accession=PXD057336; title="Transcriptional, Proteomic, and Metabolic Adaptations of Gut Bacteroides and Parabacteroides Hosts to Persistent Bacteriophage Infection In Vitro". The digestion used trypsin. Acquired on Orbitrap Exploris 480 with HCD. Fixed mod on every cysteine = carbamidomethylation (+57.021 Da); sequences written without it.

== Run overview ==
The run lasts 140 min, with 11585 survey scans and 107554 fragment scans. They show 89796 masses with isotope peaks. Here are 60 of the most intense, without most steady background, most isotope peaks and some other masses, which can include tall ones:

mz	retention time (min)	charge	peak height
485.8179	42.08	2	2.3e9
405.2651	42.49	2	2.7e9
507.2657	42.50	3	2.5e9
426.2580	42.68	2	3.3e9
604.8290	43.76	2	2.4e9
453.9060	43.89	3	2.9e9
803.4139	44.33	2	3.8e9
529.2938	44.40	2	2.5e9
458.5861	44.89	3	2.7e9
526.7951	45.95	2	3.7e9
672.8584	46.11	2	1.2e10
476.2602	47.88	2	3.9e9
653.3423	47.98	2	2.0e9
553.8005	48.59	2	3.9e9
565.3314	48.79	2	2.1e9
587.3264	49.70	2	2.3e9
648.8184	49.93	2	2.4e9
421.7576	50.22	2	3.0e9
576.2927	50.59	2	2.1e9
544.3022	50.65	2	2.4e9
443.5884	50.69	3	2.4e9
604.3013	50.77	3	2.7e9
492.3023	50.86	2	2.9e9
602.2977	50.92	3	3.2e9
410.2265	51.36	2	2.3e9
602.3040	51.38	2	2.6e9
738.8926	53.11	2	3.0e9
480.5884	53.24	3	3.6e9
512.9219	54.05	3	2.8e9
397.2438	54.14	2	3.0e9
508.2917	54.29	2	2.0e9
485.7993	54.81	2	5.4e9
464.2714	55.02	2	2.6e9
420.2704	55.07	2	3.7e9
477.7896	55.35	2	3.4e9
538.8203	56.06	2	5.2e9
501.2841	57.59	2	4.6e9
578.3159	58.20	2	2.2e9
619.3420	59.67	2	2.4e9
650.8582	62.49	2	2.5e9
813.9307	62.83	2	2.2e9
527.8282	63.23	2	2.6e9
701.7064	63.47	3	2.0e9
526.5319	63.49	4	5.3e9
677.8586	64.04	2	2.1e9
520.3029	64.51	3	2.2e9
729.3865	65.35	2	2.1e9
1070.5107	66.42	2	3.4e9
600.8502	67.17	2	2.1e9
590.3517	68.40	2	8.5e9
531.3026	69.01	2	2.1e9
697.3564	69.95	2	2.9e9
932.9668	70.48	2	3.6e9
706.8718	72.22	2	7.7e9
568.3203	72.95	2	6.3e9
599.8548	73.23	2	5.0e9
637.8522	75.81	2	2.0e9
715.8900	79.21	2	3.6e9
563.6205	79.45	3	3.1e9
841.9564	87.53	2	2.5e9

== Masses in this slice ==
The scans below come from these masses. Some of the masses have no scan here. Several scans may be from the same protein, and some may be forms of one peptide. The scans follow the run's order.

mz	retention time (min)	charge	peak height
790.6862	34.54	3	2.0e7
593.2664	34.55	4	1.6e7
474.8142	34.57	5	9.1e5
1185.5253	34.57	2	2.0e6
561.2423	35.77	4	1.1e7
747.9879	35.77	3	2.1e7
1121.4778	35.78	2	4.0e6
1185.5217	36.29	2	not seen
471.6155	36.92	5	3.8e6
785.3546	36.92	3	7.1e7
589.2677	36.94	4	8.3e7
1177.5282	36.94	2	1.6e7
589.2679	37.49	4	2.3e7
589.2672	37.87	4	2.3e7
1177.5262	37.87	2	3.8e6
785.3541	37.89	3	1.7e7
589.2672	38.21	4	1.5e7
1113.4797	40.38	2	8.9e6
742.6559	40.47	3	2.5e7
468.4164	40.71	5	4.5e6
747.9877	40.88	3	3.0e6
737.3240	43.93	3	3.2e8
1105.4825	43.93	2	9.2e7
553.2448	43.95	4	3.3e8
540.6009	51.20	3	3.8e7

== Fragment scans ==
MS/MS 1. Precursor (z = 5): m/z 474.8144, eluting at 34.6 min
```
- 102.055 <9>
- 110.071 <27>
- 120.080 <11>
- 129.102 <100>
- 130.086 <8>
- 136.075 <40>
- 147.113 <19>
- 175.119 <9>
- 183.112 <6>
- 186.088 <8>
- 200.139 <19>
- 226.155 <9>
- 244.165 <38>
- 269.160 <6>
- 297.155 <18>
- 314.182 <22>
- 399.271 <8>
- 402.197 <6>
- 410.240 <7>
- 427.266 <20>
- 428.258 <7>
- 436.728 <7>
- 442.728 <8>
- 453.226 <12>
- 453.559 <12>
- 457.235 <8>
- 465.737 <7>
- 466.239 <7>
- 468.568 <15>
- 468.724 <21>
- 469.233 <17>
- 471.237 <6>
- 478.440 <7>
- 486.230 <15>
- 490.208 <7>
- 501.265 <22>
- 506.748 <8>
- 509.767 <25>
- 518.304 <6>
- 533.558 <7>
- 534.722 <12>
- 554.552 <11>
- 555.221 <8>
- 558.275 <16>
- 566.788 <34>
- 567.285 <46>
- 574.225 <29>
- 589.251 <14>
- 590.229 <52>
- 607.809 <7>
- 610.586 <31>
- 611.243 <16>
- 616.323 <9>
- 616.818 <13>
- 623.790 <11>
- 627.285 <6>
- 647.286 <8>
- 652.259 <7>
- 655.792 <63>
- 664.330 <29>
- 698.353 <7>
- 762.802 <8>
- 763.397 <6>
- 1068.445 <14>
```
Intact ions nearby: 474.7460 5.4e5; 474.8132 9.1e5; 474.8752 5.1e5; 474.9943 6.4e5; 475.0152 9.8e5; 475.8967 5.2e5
Peaks accounted for: Imm-E at 102.055, Imm-H at 110.071, y1-H2O at 129.102, y1-NH3 at 130.086, y1 at 147.113, b2-NH3 at 183.112, b2 at 200.139, b3-NH3 at 297.155, b3 at 314.182, a4 at 399.271, b4-NH3 at 410.240, b4 at 427.266, y8^2 at 490.208, y14^3 at 554.552, y16^3 at 610.586, y13^2 at 762.802, b19-NH3^2 at 1068.445
Possible peptides:
1. KANINPAHVDSEDHM[Oxidation]ESNM[Oxidation]AK, 90%
Source protein: Elongation factor Ts (tsf, A0A3E4I2N3, Bacteroides intestinalis)

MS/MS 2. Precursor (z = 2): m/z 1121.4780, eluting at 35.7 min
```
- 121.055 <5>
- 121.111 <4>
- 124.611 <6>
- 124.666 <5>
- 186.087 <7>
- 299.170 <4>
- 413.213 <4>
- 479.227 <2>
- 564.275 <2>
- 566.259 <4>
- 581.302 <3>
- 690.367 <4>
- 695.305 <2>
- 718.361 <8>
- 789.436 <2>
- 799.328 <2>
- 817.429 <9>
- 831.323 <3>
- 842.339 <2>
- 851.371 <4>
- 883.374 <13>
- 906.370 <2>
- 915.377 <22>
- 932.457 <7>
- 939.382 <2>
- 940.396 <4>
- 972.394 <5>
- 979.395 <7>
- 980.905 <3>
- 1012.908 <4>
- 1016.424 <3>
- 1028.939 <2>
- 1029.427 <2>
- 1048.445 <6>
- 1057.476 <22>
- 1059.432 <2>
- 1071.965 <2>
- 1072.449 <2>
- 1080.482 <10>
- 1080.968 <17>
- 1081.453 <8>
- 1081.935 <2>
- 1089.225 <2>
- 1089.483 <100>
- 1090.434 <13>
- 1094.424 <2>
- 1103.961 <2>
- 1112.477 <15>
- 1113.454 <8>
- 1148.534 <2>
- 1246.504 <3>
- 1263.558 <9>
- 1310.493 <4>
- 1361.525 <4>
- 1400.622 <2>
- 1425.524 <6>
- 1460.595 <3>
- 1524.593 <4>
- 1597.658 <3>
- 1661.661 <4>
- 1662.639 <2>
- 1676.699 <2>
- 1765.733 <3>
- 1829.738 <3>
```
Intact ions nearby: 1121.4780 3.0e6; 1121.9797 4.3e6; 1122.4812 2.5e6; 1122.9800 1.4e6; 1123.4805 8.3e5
Peaks accounted for: b2 at 186.087, b3 at 299.170, b4 at 413.213, y4 at 479.227, b6-NH3 at 564.275, y5 at 566.259, b6 at 581.302, a7 at 690.367, y6 at 695.305, b7 at 718.361, a8 at 789.436, y14-CH4SO^2 at 799.328, b8 at 817.429, y14^2 at 831.323, y7 at 842.339, y16-CH4SO^2 at 883.374, y16-H2O^2 at 906.370, y16^2 at 915.377, b9 at 932.457, b17^2 at 939.382, y17-CH4SO^2 at 940.396, y17^2 at 972.394, y8 at 979.395, b18^2 at 1012.908, y18^2 at 1028.939, precursor-CH4SO^2 at 1089.483, y9 at 1094.424, precursor-H2O^2 at 1112.477, b11 at 1148.534, y11-CH4SO at 1246.504, b12 at 1263.558, y11 at 1310.493, y12-CH4SO at 1361.525, b13 at 1400.622, y12 at 1425.524, y13-CH4SO at 1460.595, y13 at 1524.593, y14-CH4SO at 1597.658, y14 at 1661.661, b15 at 1676.699, y16-CH4SO at 1765.733, y16 at 1829.738
Possible peptides:
1. ANINPAHVDSEDHM[Oxidation]ESNM[Oxidation]AK, 99%
Source protein: Elongation factor Ts (tsf, A0A3E4I2N3, Bacteroides intestinalis)

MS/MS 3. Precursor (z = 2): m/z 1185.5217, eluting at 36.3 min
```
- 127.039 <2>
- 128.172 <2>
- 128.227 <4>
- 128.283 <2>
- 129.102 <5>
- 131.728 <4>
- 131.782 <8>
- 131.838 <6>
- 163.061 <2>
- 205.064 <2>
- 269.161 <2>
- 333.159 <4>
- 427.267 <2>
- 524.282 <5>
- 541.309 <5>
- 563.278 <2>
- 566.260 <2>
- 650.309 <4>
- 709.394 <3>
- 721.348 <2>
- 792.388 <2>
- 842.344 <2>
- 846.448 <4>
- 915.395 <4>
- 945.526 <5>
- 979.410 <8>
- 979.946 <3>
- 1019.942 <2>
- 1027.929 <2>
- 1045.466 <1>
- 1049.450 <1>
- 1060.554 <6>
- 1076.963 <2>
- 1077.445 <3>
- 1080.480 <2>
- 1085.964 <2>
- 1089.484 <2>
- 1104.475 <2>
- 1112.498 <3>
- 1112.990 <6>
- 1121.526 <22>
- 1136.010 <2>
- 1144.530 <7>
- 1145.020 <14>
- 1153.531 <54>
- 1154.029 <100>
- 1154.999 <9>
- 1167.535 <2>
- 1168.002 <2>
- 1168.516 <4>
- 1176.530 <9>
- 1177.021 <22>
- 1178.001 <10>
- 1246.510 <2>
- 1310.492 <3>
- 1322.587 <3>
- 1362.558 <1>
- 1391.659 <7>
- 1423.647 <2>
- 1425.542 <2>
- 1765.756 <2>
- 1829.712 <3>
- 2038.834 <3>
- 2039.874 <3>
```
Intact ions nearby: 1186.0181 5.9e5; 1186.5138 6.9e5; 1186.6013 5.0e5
Against scan 2, this peptide measures about 128.09 Da heavier. Recurring here: scan 2's y5, y7, y8, y11, y12 and y16. Shifted by that mass: scan 2's b3 to 427.267 (b4 here), b4 to 541.309 (b5 here), b6 to 709.394 (b7 here), b7 to 846.448 (b8 here), b8 to 945.526 (b9 here).
Peaks accounted for: y1-H2O at 129.102, b4 at 427.267, b5-NH3 at 524.282, b5 at 541.309, y5 at 566.260, b7 at 709.394, y7 at 842.344, b8 at 846.448, y8-CH4SO at 915.395, b9 at 945.526, y8 at 979.410, y18-H2O^2 at 1019.942, b10 at 1060.554, b19^2 at 1076.963, y19-NH3^2 at 1077.445, y19^2 at 1085.964, precursor-CH4SO^2 at 1153.531, precursor-CH4SO^2 13C at 1154.029, precursor-H2O^2 at 1176.530, precursor-NH3^2 at 1177.021, y11-CH4SO at 1246.510, y11 at 1310.492, b13 at 1391.659, y12 at 1425.542, y16-CH4SO at 1765.756, y16 at 1829.712, y18-H2O at 2038.834, y18-NH3 at 2039.874
Possible peptides:
1. KANINPAHVDSEDHM[Oxidation]ESNM[Oxidation]AK, 99%
Source protein: Elongation factor Ts (tsf, A0A3E4I2N3, Bacteroides intestinalis)

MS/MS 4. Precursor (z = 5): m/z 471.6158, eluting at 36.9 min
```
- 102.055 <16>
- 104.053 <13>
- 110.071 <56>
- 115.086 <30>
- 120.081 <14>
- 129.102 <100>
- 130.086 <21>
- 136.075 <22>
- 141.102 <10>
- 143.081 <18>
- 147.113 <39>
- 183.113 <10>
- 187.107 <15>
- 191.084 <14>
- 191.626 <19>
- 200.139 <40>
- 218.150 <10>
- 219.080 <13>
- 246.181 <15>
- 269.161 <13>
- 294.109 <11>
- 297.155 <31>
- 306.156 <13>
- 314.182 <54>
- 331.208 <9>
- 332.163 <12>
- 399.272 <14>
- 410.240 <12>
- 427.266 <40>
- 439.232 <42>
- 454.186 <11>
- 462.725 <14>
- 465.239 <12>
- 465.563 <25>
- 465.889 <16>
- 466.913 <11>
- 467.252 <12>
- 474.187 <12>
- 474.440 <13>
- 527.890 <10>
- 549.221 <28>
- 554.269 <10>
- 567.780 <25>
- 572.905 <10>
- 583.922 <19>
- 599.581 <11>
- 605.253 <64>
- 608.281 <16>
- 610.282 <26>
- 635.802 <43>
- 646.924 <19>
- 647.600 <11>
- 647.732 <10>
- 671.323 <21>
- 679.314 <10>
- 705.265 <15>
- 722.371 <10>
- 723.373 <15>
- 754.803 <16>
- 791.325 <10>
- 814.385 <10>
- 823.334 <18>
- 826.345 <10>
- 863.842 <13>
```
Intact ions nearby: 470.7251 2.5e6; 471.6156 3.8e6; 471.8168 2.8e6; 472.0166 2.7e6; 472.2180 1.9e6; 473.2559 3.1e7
Relative to scan 1, the neutral mass is about 15.99 Da lighter. The peaks in common include that scan's b2, b3, b4 and y1. Moved by the same mass, divided by the ion's charge: that scan's y13^2 to 754.803, y14^3 to 549.221, y16^3 to 605.253.
Peaks accounted for: Imm-E at 102.055, Imm-M at 104.053, Imm-H at 110.071, y1-H2O at 129.102, y1-NH3 at 130.086, y1 at 147.113, b2-NH3 at 183.113, b2 at 200.139, y2 at 218.150, b3-NH3 at 297.155, int. PAH at 306.156, b3 at 314.182, y3-NH3 at 332.163, a4 at 399.272, b4-NH3 at 410.240, b4 at 427.266, int. NINP at 439.232, y14^3 at 549.221, y15^3 at 572.905, y16^3 at 605.253, y6 at 679.314, y12^2 at 705.265, y13^2 at 754.803, y14^2 at 823.334, y7 at 826.345
Possible peptides:
1. KANINPAHVDSEDHM[Oxidation]ESNMAK, 90%
Source protein: Elongation factor Ts (tsf, A0A3E4I2N3, Bacteroides intestinalis)

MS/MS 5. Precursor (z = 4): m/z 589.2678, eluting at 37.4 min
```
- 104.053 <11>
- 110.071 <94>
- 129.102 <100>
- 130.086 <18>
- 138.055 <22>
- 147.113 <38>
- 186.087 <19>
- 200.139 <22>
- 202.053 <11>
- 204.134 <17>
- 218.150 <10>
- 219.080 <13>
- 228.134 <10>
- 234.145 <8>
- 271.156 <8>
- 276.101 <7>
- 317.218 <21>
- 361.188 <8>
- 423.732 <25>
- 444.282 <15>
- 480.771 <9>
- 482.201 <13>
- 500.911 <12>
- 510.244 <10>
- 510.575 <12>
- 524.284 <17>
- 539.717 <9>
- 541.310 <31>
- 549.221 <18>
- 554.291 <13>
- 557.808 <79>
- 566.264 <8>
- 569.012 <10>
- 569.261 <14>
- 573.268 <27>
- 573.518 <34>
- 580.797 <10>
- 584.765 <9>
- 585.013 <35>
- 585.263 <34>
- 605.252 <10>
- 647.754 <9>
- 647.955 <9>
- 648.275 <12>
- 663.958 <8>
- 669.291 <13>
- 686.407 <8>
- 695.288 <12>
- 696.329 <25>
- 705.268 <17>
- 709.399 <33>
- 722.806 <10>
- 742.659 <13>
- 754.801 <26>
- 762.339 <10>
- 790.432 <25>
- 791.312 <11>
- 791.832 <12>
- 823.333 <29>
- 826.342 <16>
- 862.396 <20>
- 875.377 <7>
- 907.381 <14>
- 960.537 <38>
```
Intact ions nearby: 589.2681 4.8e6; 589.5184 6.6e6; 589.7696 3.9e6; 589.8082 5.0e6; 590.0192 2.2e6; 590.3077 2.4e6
The same neutral mass as scan 4, at another charge and at about the same time. A modification may sit on another residue here, which would move the fragments between the two sites. The peaks in common include scan 4's y1, y2, y7, y12^2, y13^2, y14^2, y14^3 and y16^3.
Peaks accounted for: Imm-M at 104.053, Imm-H at 110.071, y1-H2O at 129.102, y1-NH3 at 130.086, y1 at 147.113, int. AN at 186.087, b2 at 200.139, y2 at 218.150, int. NI at 228.134, b5^2 at 271.156, b8^2 at 423.732, y8^2 at 482.201, b14^3 at 510.244, b14^3 13C at 510.575, b5-NH3 at 524.284, y9^2 at 539.717, b5 at 541.310, y14^3 at 549.221, y5 at 566.264, precursor-CH4SO^4 at 573.268, precursor-CH4SO^4 13C at 573.518, precursor-H2O^4 at 584.765, precursor-NH3^4 at 585.013, precursor-NH3^4 13C at 585.263, y16^3 at 605.252, y11^2 at 647.754, b18^3 at 663.958, b13^2 at 696.329, y12^2 at 705.268, b7 at 709.399, y13-CH4SO^2 at 722.806, y20^3 at 742.659, y13^2 at 754.801, y7-CH4SO at 762.339, y14^2 at 823.333, y7 at 826.342, y16-CH4SO^2 at 875.377, y16^2 at 907.381
Possible peptides:
1. KANINPAHVDSEDHMESNM[Oxidation]AK, 75%
2. KANINPAHVDSEDHM[Oxidation]ESNMAK, 20%
These differ only in where the modification sits.
Source protein: Elongation factor Ts (tsf, A0A3E4I2N3, Bacteroides intestinalis)
Likely interfering peptide: AM[Oxidation]GITKEDIGK/2 at m/z 589.81, with y2 at 204.134, b2 at 219.080, b3 at 276.101, y3 at 317.218, y7 at 790.432, b8 at 862.396, y9 at 960.537

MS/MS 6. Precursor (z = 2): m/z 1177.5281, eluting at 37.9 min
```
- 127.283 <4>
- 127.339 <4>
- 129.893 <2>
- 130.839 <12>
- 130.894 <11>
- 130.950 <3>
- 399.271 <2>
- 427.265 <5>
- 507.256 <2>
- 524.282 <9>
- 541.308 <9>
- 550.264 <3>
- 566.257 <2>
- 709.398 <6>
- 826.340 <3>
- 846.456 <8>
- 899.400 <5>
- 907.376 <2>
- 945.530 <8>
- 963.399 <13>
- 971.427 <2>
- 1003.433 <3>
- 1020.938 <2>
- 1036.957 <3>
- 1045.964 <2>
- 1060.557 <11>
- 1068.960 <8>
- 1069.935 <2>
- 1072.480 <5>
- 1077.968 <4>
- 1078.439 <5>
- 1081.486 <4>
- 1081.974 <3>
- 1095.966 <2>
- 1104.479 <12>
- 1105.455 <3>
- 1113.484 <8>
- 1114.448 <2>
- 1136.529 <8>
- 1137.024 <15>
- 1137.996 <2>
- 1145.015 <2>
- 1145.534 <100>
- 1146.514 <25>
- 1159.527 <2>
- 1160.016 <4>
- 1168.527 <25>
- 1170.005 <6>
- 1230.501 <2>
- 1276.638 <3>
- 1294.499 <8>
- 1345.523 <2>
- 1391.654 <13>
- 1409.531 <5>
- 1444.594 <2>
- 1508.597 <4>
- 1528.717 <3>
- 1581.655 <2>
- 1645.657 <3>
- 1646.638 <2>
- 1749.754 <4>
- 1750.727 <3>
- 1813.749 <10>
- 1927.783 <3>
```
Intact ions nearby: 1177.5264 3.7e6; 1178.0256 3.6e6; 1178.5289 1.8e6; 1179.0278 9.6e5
Against scan 3, this peptide measures about 15.99 Da lighter. The peaks in common include scan 3's b4, b5, b7, b8, b9, b10 and b13. Shifted by that mass, divided by the ion's charge: scan 3's b19^2 to 1068.960, y5 to 550.264, y7 to 826.340, y11 to 1294.499, y12 to 1409.531.
Peaks accounted for: a4 at 399.271, b4 at 427.265, b5-NH3 at 524.282, b5 at 541.308, y5 at 550.264, b7 at 709.398, y7 at 826.340, b8 at 846.456, y8-CH4SO at 899.400, y16^2 at 907.376, b9 at 945.530, y8 at 963.399, b18^2 at 1003.433, y18^2 at 1020.938, y19-CH4SO^2 at 1045.964, b10 at 1060.557, b19^2 at 1068.960, y19^2 at 1077.968, y9 at 1078.439, y20-CH4SO^2 at 1081.486, b20-NH3^2 at 1095.966, b20^2 at 1104.479, y20^2 at 1113.484, precursor-CH4SO^2 at 1145.534, precursor-H2O^2 at 1168.527, y11-CH4SO at 1230.501, b12 at 1276.638, y11 at 1294.499, y12-CH4SO at 1345.523, b13 at 1391.654, y12 at 1409.531, y13-CH4SO at 1444.594, y13 at 1508.597, b14 at 1528.717, y14-CH4SO at 1581.655, y14 at 1645.657, y16-CH4SO at 1749.754, y16 at 1813.749, y17 at 1927.783
Possible peptides:
1. KANINPAHVDSEDHM[Oxidation]ESNMAK, 85%
2. KANINPAHVDSEDHMESNM[Oxidation]AK, 10%
These differ only in where the modification sits.
Source protein: Elongation factor Ts (tsf, A0A3E4I2N3, Bacteroides intestinalis)

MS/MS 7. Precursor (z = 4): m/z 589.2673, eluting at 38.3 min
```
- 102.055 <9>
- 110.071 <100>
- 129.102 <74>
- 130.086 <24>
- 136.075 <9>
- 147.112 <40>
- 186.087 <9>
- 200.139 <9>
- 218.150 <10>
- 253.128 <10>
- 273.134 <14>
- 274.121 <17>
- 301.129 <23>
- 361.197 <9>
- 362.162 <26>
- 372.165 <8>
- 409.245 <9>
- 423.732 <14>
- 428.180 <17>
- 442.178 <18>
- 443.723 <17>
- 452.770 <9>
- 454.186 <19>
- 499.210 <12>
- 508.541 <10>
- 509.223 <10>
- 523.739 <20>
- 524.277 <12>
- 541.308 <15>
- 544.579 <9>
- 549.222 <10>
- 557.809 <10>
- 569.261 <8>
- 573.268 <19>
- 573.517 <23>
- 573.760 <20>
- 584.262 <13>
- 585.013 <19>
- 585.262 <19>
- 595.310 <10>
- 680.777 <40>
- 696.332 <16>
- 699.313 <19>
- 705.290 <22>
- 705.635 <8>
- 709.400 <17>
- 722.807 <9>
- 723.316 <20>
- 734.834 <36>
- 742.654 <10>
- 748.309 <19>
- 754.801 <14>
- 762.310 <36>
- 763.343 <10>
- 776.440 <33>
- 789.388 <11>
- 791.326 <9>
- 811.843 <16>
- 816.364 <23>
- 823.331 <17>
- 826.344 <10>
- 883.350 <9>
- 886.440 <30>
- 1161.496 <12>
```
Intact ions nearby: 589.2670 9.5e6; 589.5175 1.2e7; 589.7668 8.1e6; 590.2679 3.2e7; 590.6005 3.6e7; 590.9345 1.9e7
Same neutral mass as scan 6, in a different charge state and at about the same time. The peaks in common include that scan's b5, b7 and y7.
Peaks accounted for: Imm-E at 102.055, Imm-H at 110.071, y1-H2O at 129.102, y1-NH3 at 130.086, y1 at 147.112, b2 at 200.139, y2 at 218.150, b8^2 at 423.732, b5-NH3 at 524.277, b5 at 541.308, y14^3 at 549.222, precursor-CH4SO^4 at 573.268, precursor-CH4SO^4 13C at 573.517, precursor-NH3^4 at 585.013, precursor-NH3^4 13C at 585.262, b13^2 at 696.332, b7 at 709.400, y13-CH4SO^2 at 722.807, y20^3 at 742.654, y13^2 at 754.801, y14^2 at 823.331, y7 at 826.344
Possible peptides:
1. KANINPAHVDSEDHM[Oxidation]ESNMAK, 55%
2. KANINPAHVDSEDHMESNM[Oxidation]AK, 35%
These differ only in where the modification sits.
Source protein: Elongation factor Ts (tsf, A0A3E4I2N3, Bacteroides intestinalis)

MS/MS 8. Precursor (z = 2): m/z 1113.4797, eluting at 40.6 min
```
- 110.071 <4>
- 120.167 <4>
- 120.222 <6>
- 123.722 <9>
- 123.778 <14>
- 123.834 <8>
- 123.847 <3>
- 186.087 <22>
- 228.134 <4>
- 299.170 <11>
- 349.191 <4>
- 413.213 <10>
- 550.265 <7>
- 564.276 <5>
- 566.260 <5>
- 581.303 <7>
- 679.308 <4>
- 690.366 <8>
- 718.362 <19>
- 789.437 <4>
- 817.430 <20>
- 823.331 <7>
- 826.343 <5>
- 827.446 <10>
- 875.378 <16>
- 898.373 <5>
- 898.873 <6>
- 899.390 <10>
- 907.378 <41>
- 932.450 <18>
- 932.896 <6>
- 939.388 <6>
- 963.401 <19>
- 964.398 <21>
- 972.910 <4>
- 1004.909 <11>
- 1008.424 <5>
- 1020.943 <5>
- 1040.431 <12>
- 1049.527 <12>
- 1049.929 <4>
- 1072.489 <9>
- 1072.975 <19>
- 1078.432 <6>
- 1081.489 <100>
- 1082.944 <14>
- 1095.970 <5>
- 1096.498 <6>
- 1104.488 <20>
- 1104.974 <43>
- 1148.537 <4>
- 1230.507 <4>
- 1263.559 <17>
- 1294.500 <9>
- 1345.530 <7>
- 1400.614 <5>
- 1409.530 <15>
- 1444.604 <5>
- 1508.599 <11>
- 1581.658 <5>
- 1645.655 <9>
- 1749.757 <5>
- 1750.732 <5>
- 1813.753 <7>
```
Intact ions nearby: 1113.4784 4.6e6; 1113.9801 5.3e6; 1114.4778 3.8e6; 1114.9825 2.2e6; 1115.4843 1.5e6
Against scan 2, the neutral mass is about 16.00 Da lighter. The peaks in common include that scan's b6, b7, b8, b9, b11, b12, b13 and b17^2. Shifted by that mass, divided by the ion's charge: scan 2's b18^2 to 1004.909, y5 to 550.265, y6 to 679.308, y7 to 826.343, y8 to 963.401.
Peaks accounted for: Imm-H at 110.071, b2 at 186.087, int. NI at 228.134, b3 at 299.170, y3 at 349.191, b4 at 413.213, y5 at 550.265, b6-NH3 at 564.276, b11-NH3^2 at 566.260, b6 at 581.303, y6 at 679.308, a7 at 690.366, b7 at 718.362, a8 at 789.437, b8 at 817.430, y14^2 at 823.331, y7 at 826.343, y16-CH4SO^2 at 875.378, y16-H2O^2 at 898.373, y16-H2O^2 13C at 898.873, y16^2 at 907.378, b9 at 932.450, b17^2 at 939.388, y8 at 963.401, y17^2 at 964.398, b18^2 at 1004.909, y18^2 at 1020.943, b19^2 at 1040.431, y9 at 1078.432, precursor-NH3^2 at 1104.974, b11 at 1148.537, y11-CH4SO at 1230.507, b12 at 1263.559, y11 at 1294.500, y12-CH4SO at 1345.530, b13 at 1400.614, y12 at 1409.530, y13-CH4SO at 1444.604, y13 at 1508.599, y14-CH4SO at 1581.658, y14 at 1645.655, y16-CH4SO at 1749.757, y16 at 1813.753
Possible peptides:
1. ANINPAHVDSEDHM[Oxidation]ESNMAK, 99%
Source protein: Elongation factor Ts (tsf, A0A3E4I2N3, Bacteroides intestinalis)

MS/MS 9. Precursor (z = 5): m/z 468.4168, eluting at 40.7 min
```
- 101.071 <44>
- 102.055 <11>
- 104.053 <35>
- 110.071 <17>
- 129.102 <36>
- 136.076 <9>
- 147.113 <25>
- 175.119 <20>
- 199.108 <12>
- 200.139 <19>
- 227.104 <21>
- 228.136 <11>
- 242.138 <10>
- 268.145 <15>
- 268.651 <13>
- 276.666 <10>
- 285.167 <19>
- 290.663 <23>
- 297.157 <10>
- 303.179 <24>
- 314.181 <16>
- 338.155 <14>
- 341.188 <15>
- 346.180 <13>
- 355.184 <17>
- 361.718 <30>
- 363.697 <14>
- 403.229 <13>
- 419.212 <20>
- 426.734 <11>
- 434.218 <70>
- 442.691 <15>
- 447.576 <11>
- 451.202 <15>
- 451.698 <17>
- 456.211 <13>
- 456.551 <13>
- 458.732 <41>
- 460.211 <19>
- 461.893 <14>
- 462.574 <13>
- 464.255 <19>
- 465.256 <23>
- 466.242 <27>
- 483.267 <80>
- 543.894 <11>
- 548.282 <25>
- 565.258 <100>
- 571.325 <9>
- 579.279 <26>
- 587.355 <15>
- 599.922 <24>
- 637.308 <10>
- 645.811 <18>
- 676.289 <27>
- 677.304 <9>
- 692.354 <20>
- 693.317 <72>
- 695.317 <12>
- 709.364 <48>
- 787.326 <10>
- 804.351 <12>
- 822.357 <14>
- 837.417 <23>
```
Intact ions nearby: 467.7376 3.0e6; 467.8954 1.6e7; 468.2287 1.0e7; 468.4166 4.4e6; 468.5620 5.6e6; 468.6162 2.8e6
Relative to scan 4, this peptide measures about 15.99 Da lighter. Recurring here: that scan's b2, b3 and y1. Moved by the same mass, divided by the ion's charge: that scan's y14^3 to 543.894, y16^3 to 599.922.
Peaks accounted for: Imm-E at 102.055, Imm-M at 104.053, Imm-H at 110.071, y1-H2O at 129.102, y1 at 147.113, b2 at 200.139, b3-NH3 at 297.157, b3 at 314.181, y14^3 at 543.894, y16^3 at 599.922
Possible peptides:
1. KANINPAHVDSEDHMESNMAK, 90%
Source protein: Elongation factor Ts (tsf, A0A3E4I2N3, Bacteroides intestinalis)
Likely interfering peptide: QRPTPEQMMQR/3 at m/z 467.90, with y1 at 175.119, b2 at 285.167, y2 at 303.179, y3 at 434.218, b4 at 483.267, y4 at 565.258, y5 at 693.317, b6 at 709.364, y6 at 822.357, b7 at 837.417

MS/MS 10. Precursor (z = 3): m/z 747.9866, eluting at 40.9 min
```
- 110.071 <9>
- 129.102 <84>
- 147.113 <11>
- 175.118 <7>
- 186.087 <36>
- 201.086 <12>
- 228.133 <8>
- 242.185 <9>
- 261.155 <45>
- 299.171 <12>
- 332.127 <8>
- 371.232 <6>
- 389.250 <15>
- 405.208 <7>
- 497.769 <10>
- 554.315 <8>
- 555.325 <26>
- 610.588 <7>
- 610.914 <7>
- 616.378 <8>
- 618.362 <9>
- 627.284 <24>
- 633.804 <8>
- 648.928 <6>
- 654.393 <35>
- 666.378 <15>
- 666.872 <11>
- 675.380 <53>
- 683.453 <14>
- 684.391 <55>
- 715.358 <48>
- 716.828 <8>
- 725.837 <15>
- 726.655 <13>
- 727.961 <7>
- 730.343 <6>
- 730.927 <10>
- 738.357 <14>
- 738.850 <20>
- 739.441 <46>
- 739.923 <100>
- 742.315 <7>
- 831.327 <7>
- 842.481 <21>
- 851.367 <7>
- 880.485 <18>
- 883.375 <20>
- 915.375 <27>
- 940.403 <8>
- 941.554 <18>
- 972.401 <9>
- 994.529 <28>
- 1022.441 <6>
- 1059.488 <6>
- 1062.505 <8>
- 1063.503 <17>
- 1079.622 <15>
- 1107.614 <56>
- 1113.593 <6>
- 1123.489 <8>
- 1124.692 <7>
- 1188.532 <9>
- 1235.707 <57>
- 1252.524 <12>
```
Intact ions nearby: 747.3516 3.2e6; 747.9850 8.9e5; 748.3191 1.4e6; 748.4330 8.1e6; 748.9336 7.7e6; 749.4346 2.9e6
Peaks accounted for: Imm-H at 110.071, y1-H2O at 129.102, y1 at 147.113, b2 at 186.087, b3 at 299.171, precursor-CH4SO^3 at 726.655, precursor-NH3^3 at 742.315, y14^2 at 831.327, y16-CH4SO^2 at 883.375, y16^2 at 915.375, y17^2 at 972.401
Possible peptides:
1. ANINPAHVDSEDHM[Oxidation]ESNM[Oxidation]AK, 35%
Source protein: Elongation factor Ts (tsf, A0A3E4I2N3, Bacteroides intestinalis), if the peptide is right

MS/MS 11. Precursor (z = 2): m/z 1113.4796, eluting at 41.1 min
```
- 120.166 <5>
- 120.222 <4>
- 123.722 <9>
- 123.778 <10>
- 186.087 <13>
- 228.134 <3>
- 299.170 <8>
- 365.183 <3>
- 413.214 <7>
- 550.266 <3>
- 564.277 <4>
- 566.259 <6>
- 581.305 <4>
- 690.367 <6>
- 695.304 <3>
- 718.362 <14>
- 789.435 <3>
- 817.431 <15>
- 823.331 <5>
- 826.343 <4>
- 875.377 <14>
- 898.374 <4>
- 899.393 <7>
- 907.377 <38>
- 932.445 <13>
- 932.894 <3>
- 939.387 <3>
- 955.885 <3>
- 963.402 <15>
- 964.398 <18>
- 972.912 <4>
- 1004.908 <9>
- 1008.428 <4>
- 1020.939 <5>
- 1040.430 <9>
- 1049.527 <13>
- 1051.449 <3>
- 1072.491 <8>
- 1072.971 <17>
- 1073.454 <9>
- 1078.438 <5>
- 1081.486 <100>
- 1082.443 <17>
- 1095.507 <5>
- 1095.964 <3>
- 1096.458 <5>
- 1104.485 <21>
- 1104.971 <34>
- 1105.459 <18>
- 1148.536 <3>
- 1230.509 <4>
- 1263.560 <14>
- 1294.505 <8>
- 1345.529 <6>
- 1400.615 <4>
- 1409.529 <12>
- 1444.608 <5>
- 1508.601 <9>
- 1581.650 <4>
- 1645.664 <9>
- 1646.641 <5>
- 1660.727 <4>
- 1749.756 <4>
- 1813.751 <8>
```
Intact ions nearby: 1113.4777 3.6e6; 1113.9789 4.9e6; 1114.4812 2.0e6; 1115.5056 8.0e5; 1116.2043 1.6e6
The same precursor as scan 8 and at about the same time. A modification may sit on another residue here, which would move the fragments between the two sites. The peaks in common include that scan's y12, y13, y14, y14^2, y16, y16^2, y17^2 and y18^2.
Peaks accounted for: b2 at 186.087, int. NI at 228.134, b3 at 299.170, y3 at 365.183, b4 at 413.214, b6-NH3 at 564.277, y5 at 566.259, b6 at 581.305, a7 at 690.367, y6 at 695.304, b7 at 718.362, a8 at 789.435, b8 at 817.431, y14^2 at 823.331, y7 at 826.343, y16-CH4SO^2 at 875.377, y16-H2O^2 at 898.374, y16^2 at 907.377, y17-NH3^2 at 955.885, y8 at 963.402, y17^2 at 964.398, b18^2 at 1004.908, y18^2 at 1020.939, b19^2 at 1040.430, y9 at 1078.438, precursor-CH4SO^2 at 1081.486, precursor-H2O^2 at 1104.485, precursor-NH3^2 at 1104.971, b11 at 1148.536, y11-CH4SO at 1230.509, b12 at 1263.560, y11 at 1294.505, y12-CH4SO at 1345.529, b13 at 1400.615, y12 at 1409.529, y13-CH4SO at 1444.608, y13 at 1508.601, y14-CH4SO at 1581.650, y14 at 1645.664, y16-CH4SO at 1749.756, y16 at 1813.751
Possible peptides:
1. ANINPAHVDSEDHMESNM[Oxidation]AK, 98%
Source protein: Elongation factor Ts (tsf, A0A3E4I2N3, Bacteroides intestinalis)

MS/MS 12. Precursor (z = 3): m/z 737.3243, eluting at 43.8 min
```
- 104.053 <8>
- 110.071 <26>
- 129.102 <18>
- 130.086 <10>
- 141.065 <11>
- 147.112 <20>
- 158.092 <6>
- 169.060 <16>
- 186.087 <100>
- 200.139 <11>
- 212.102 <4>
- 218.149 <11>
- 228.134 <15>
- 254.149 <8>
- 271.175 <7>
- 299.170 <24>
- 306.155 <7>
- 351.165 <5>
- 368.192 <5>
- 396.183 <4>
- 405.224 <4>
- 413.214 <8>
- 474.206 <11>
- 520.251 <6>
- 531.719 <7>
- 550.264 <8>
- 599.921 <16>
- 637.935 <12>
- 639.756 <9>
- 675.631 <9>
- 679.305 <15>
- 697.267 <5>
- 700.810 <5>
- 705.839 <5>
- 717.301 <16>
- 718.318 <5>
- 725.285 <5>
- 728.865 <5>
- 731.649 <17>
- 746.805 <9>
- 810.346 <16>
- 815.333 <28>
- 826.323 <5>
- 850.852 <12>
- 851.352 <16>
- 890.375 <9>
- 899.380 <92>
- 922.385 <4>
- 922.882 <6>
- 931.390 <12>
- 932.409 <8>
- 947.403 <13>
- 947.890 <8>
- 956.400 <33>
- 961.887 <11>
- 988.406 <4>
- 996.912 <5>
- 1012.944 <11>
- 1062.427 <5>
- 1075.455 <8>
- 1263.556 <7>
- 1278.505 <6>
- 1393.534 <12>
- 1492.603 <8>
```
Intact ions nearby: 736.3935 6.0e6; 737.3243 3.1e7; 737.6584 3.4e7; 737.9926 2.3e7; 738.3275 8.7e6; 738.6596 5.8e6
Compared with scan 11, this peptide measures about 15.99 Da lighter. Shared peaks include that scan's b2, b3, b4 and b12. Shifted by that mass, divided by the ion's charge: scan 11's b18^2 to 996.912, y5 to 550.264, y6 to 679.305, y7 to 810.346, y8 to 947.403.
Peaks accounted for: Imm-M at 104.053, Imm-H at 110.071, y1-H2O at 129.102, y1-NH3 at 130.086, y1 at 147.112, a2 at 158.092, b2-NH3 at 169.060, b2 at 186.087, y2-H2O at 200.139, int. NP at 212.102, y2 at 218.149, int. NI at 228.134, a3 at 271.175, b3 at 299.170, int. PAH at 306.155, b4-NH3 at 396.183, int. PAHV at 405.224, b4 at 413.214, y8^2 at 474.206, int. PAHVD at 520.251, y9^2 at 531.719, y5 at 550.264, y17^3 at 637.935, y11^2 at 639.756, y18^3 at 675.631, y6 at 679.305, y12^2 at 697.267, b13^2 at 700.810, precursor-NH3^3 at 731.649, y13^2 at 746.805, y7 at 810.346, y14^2 at 815.333, y15^2 at 850.852, y15^2 13C at 851.352, y16-H2O^2 at 890.375, y16^2 at 899.380, b17-H2O^2 at 922.385, b17-NH3^2 at 922.882, b17^2 at 931.390, y8 at 947.403, y17-NH3^2 at 947.890, y17^2 at 956.400, b18-NH3^2 at 988.406, b18^2 at 996.912, y18^2 at 1012.944, y9 at 1062.427, b12 at 1263.556, y11 at 1278.505, y12 at 1393.534, y13 at 1492.603
Possible peptides:
1. ANINPAHVDSEDHMESNMAK, 99%
Source protein: Elongation factor Ts (tsf, A0A3E4I2N3, Bacteroides intestinalis)

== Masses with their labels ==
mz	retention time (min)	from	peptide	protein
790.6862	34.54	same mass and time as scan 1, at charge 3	KANINPAHVDSEDHM[Oxidation]ESNM[Oxidation]AK	tsf
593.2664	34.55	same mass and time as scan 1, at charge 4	KANINPAHVDSEDHM[Oxidation]ESNM[Oxidation]AK	tsf
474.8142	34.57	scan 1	KANINPAHVDSEDHM[Oxidation]ESNM[Oxidation]AK	tsf
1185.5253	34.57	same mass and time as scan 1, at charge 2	KANINPAHVDSEDHM[Oxidation]ESNM[Oxidation]AK	tsf
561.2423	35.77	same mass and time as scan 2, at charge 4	ANINPAHVDSEDHM[Oxidation]ESNM[Oxidation]AK	tsf
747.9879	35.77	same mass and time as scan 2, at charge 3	ANINPAHVDSEDHM[Oxidation]ESNM[Oxidation]AK	tsf
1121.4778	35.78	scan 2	ANINPAHVDSEDHM[Oxidation]ESNM[Oxidation]AK	tsf
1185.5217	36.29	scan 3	KANINPAHVDSEDHM[Oxidation]ESNM[Oxidation]AK	tsf
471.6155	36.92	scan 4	KANINPAHVDSEDHM[Oxidation]ESNMAK	tsf
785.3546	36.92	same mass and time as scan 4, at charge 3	KANINPAHVDSEDHM[Oxidation]ESNMAK	tsf
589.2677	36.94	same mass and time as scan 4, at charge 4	KANINPAHVDSEDHM[Oxidation]ESNMAK	tsf
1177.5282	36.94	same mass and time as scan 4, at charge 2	KANINPAHVDSEDHM[Oxidation]ESNMAK	tsf
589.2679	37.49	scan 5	KANINPAHVDSEDHMESNM[Oxidation]AK (site uncertain)	tsf
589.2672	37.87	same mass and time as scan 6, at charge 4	KANINPAHVDSEDHM[Oxidation]ESNMAK (site uncertain)	tsf
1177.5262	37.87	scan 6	KANINPAHVDSEDHM[Oxidation]ESNMAK (site uncertain)	tsf
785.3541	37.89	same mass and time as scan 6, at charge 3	KANINPAHVDSEDHM[Oxidation]ESNMAK (site uncertain)	tsf
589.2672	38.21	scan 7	KANINPAHVDSEDHM[Oxidation]ESNMAK (site uncertain)	tsf
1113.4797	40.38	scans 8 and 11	ANINPAHVDSEDHM[Oxidation]ESNMAK	tsf
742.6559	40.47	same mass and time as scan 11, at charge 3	ANINPAHVDSEDHMESNM[Oxidation]AK	tsf
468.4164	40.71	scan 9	KANINPAHVDSEDHMESNMAK	tsf
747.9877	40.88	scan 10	ANINPAHVDSEDHM[Oxidation]ESNM[Oxidation]AK (only a guess)	tsf, if the peptide is right
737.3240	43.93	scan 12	ANINPAHVDSEDHMESNMAK	tsf
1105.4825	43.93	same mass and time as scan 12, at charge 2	ANINPAHVDSEDHMESNMAK	tsf
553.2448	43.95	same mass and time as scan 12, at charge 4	ANINPAHVDSEDHMESNMAK	tsf
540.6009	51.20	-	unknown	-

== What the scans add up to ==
- Scans 1, 2, 3, 4, 5, 6, 7, 8, 9, 11 and 12: 2 peptides of Elongation factor Ts (tsf, A0A3E4I2N3, Bacteroides intestinalis). These scans cover residues 225-245 of its 330 residues. Scan 10 may belong here too.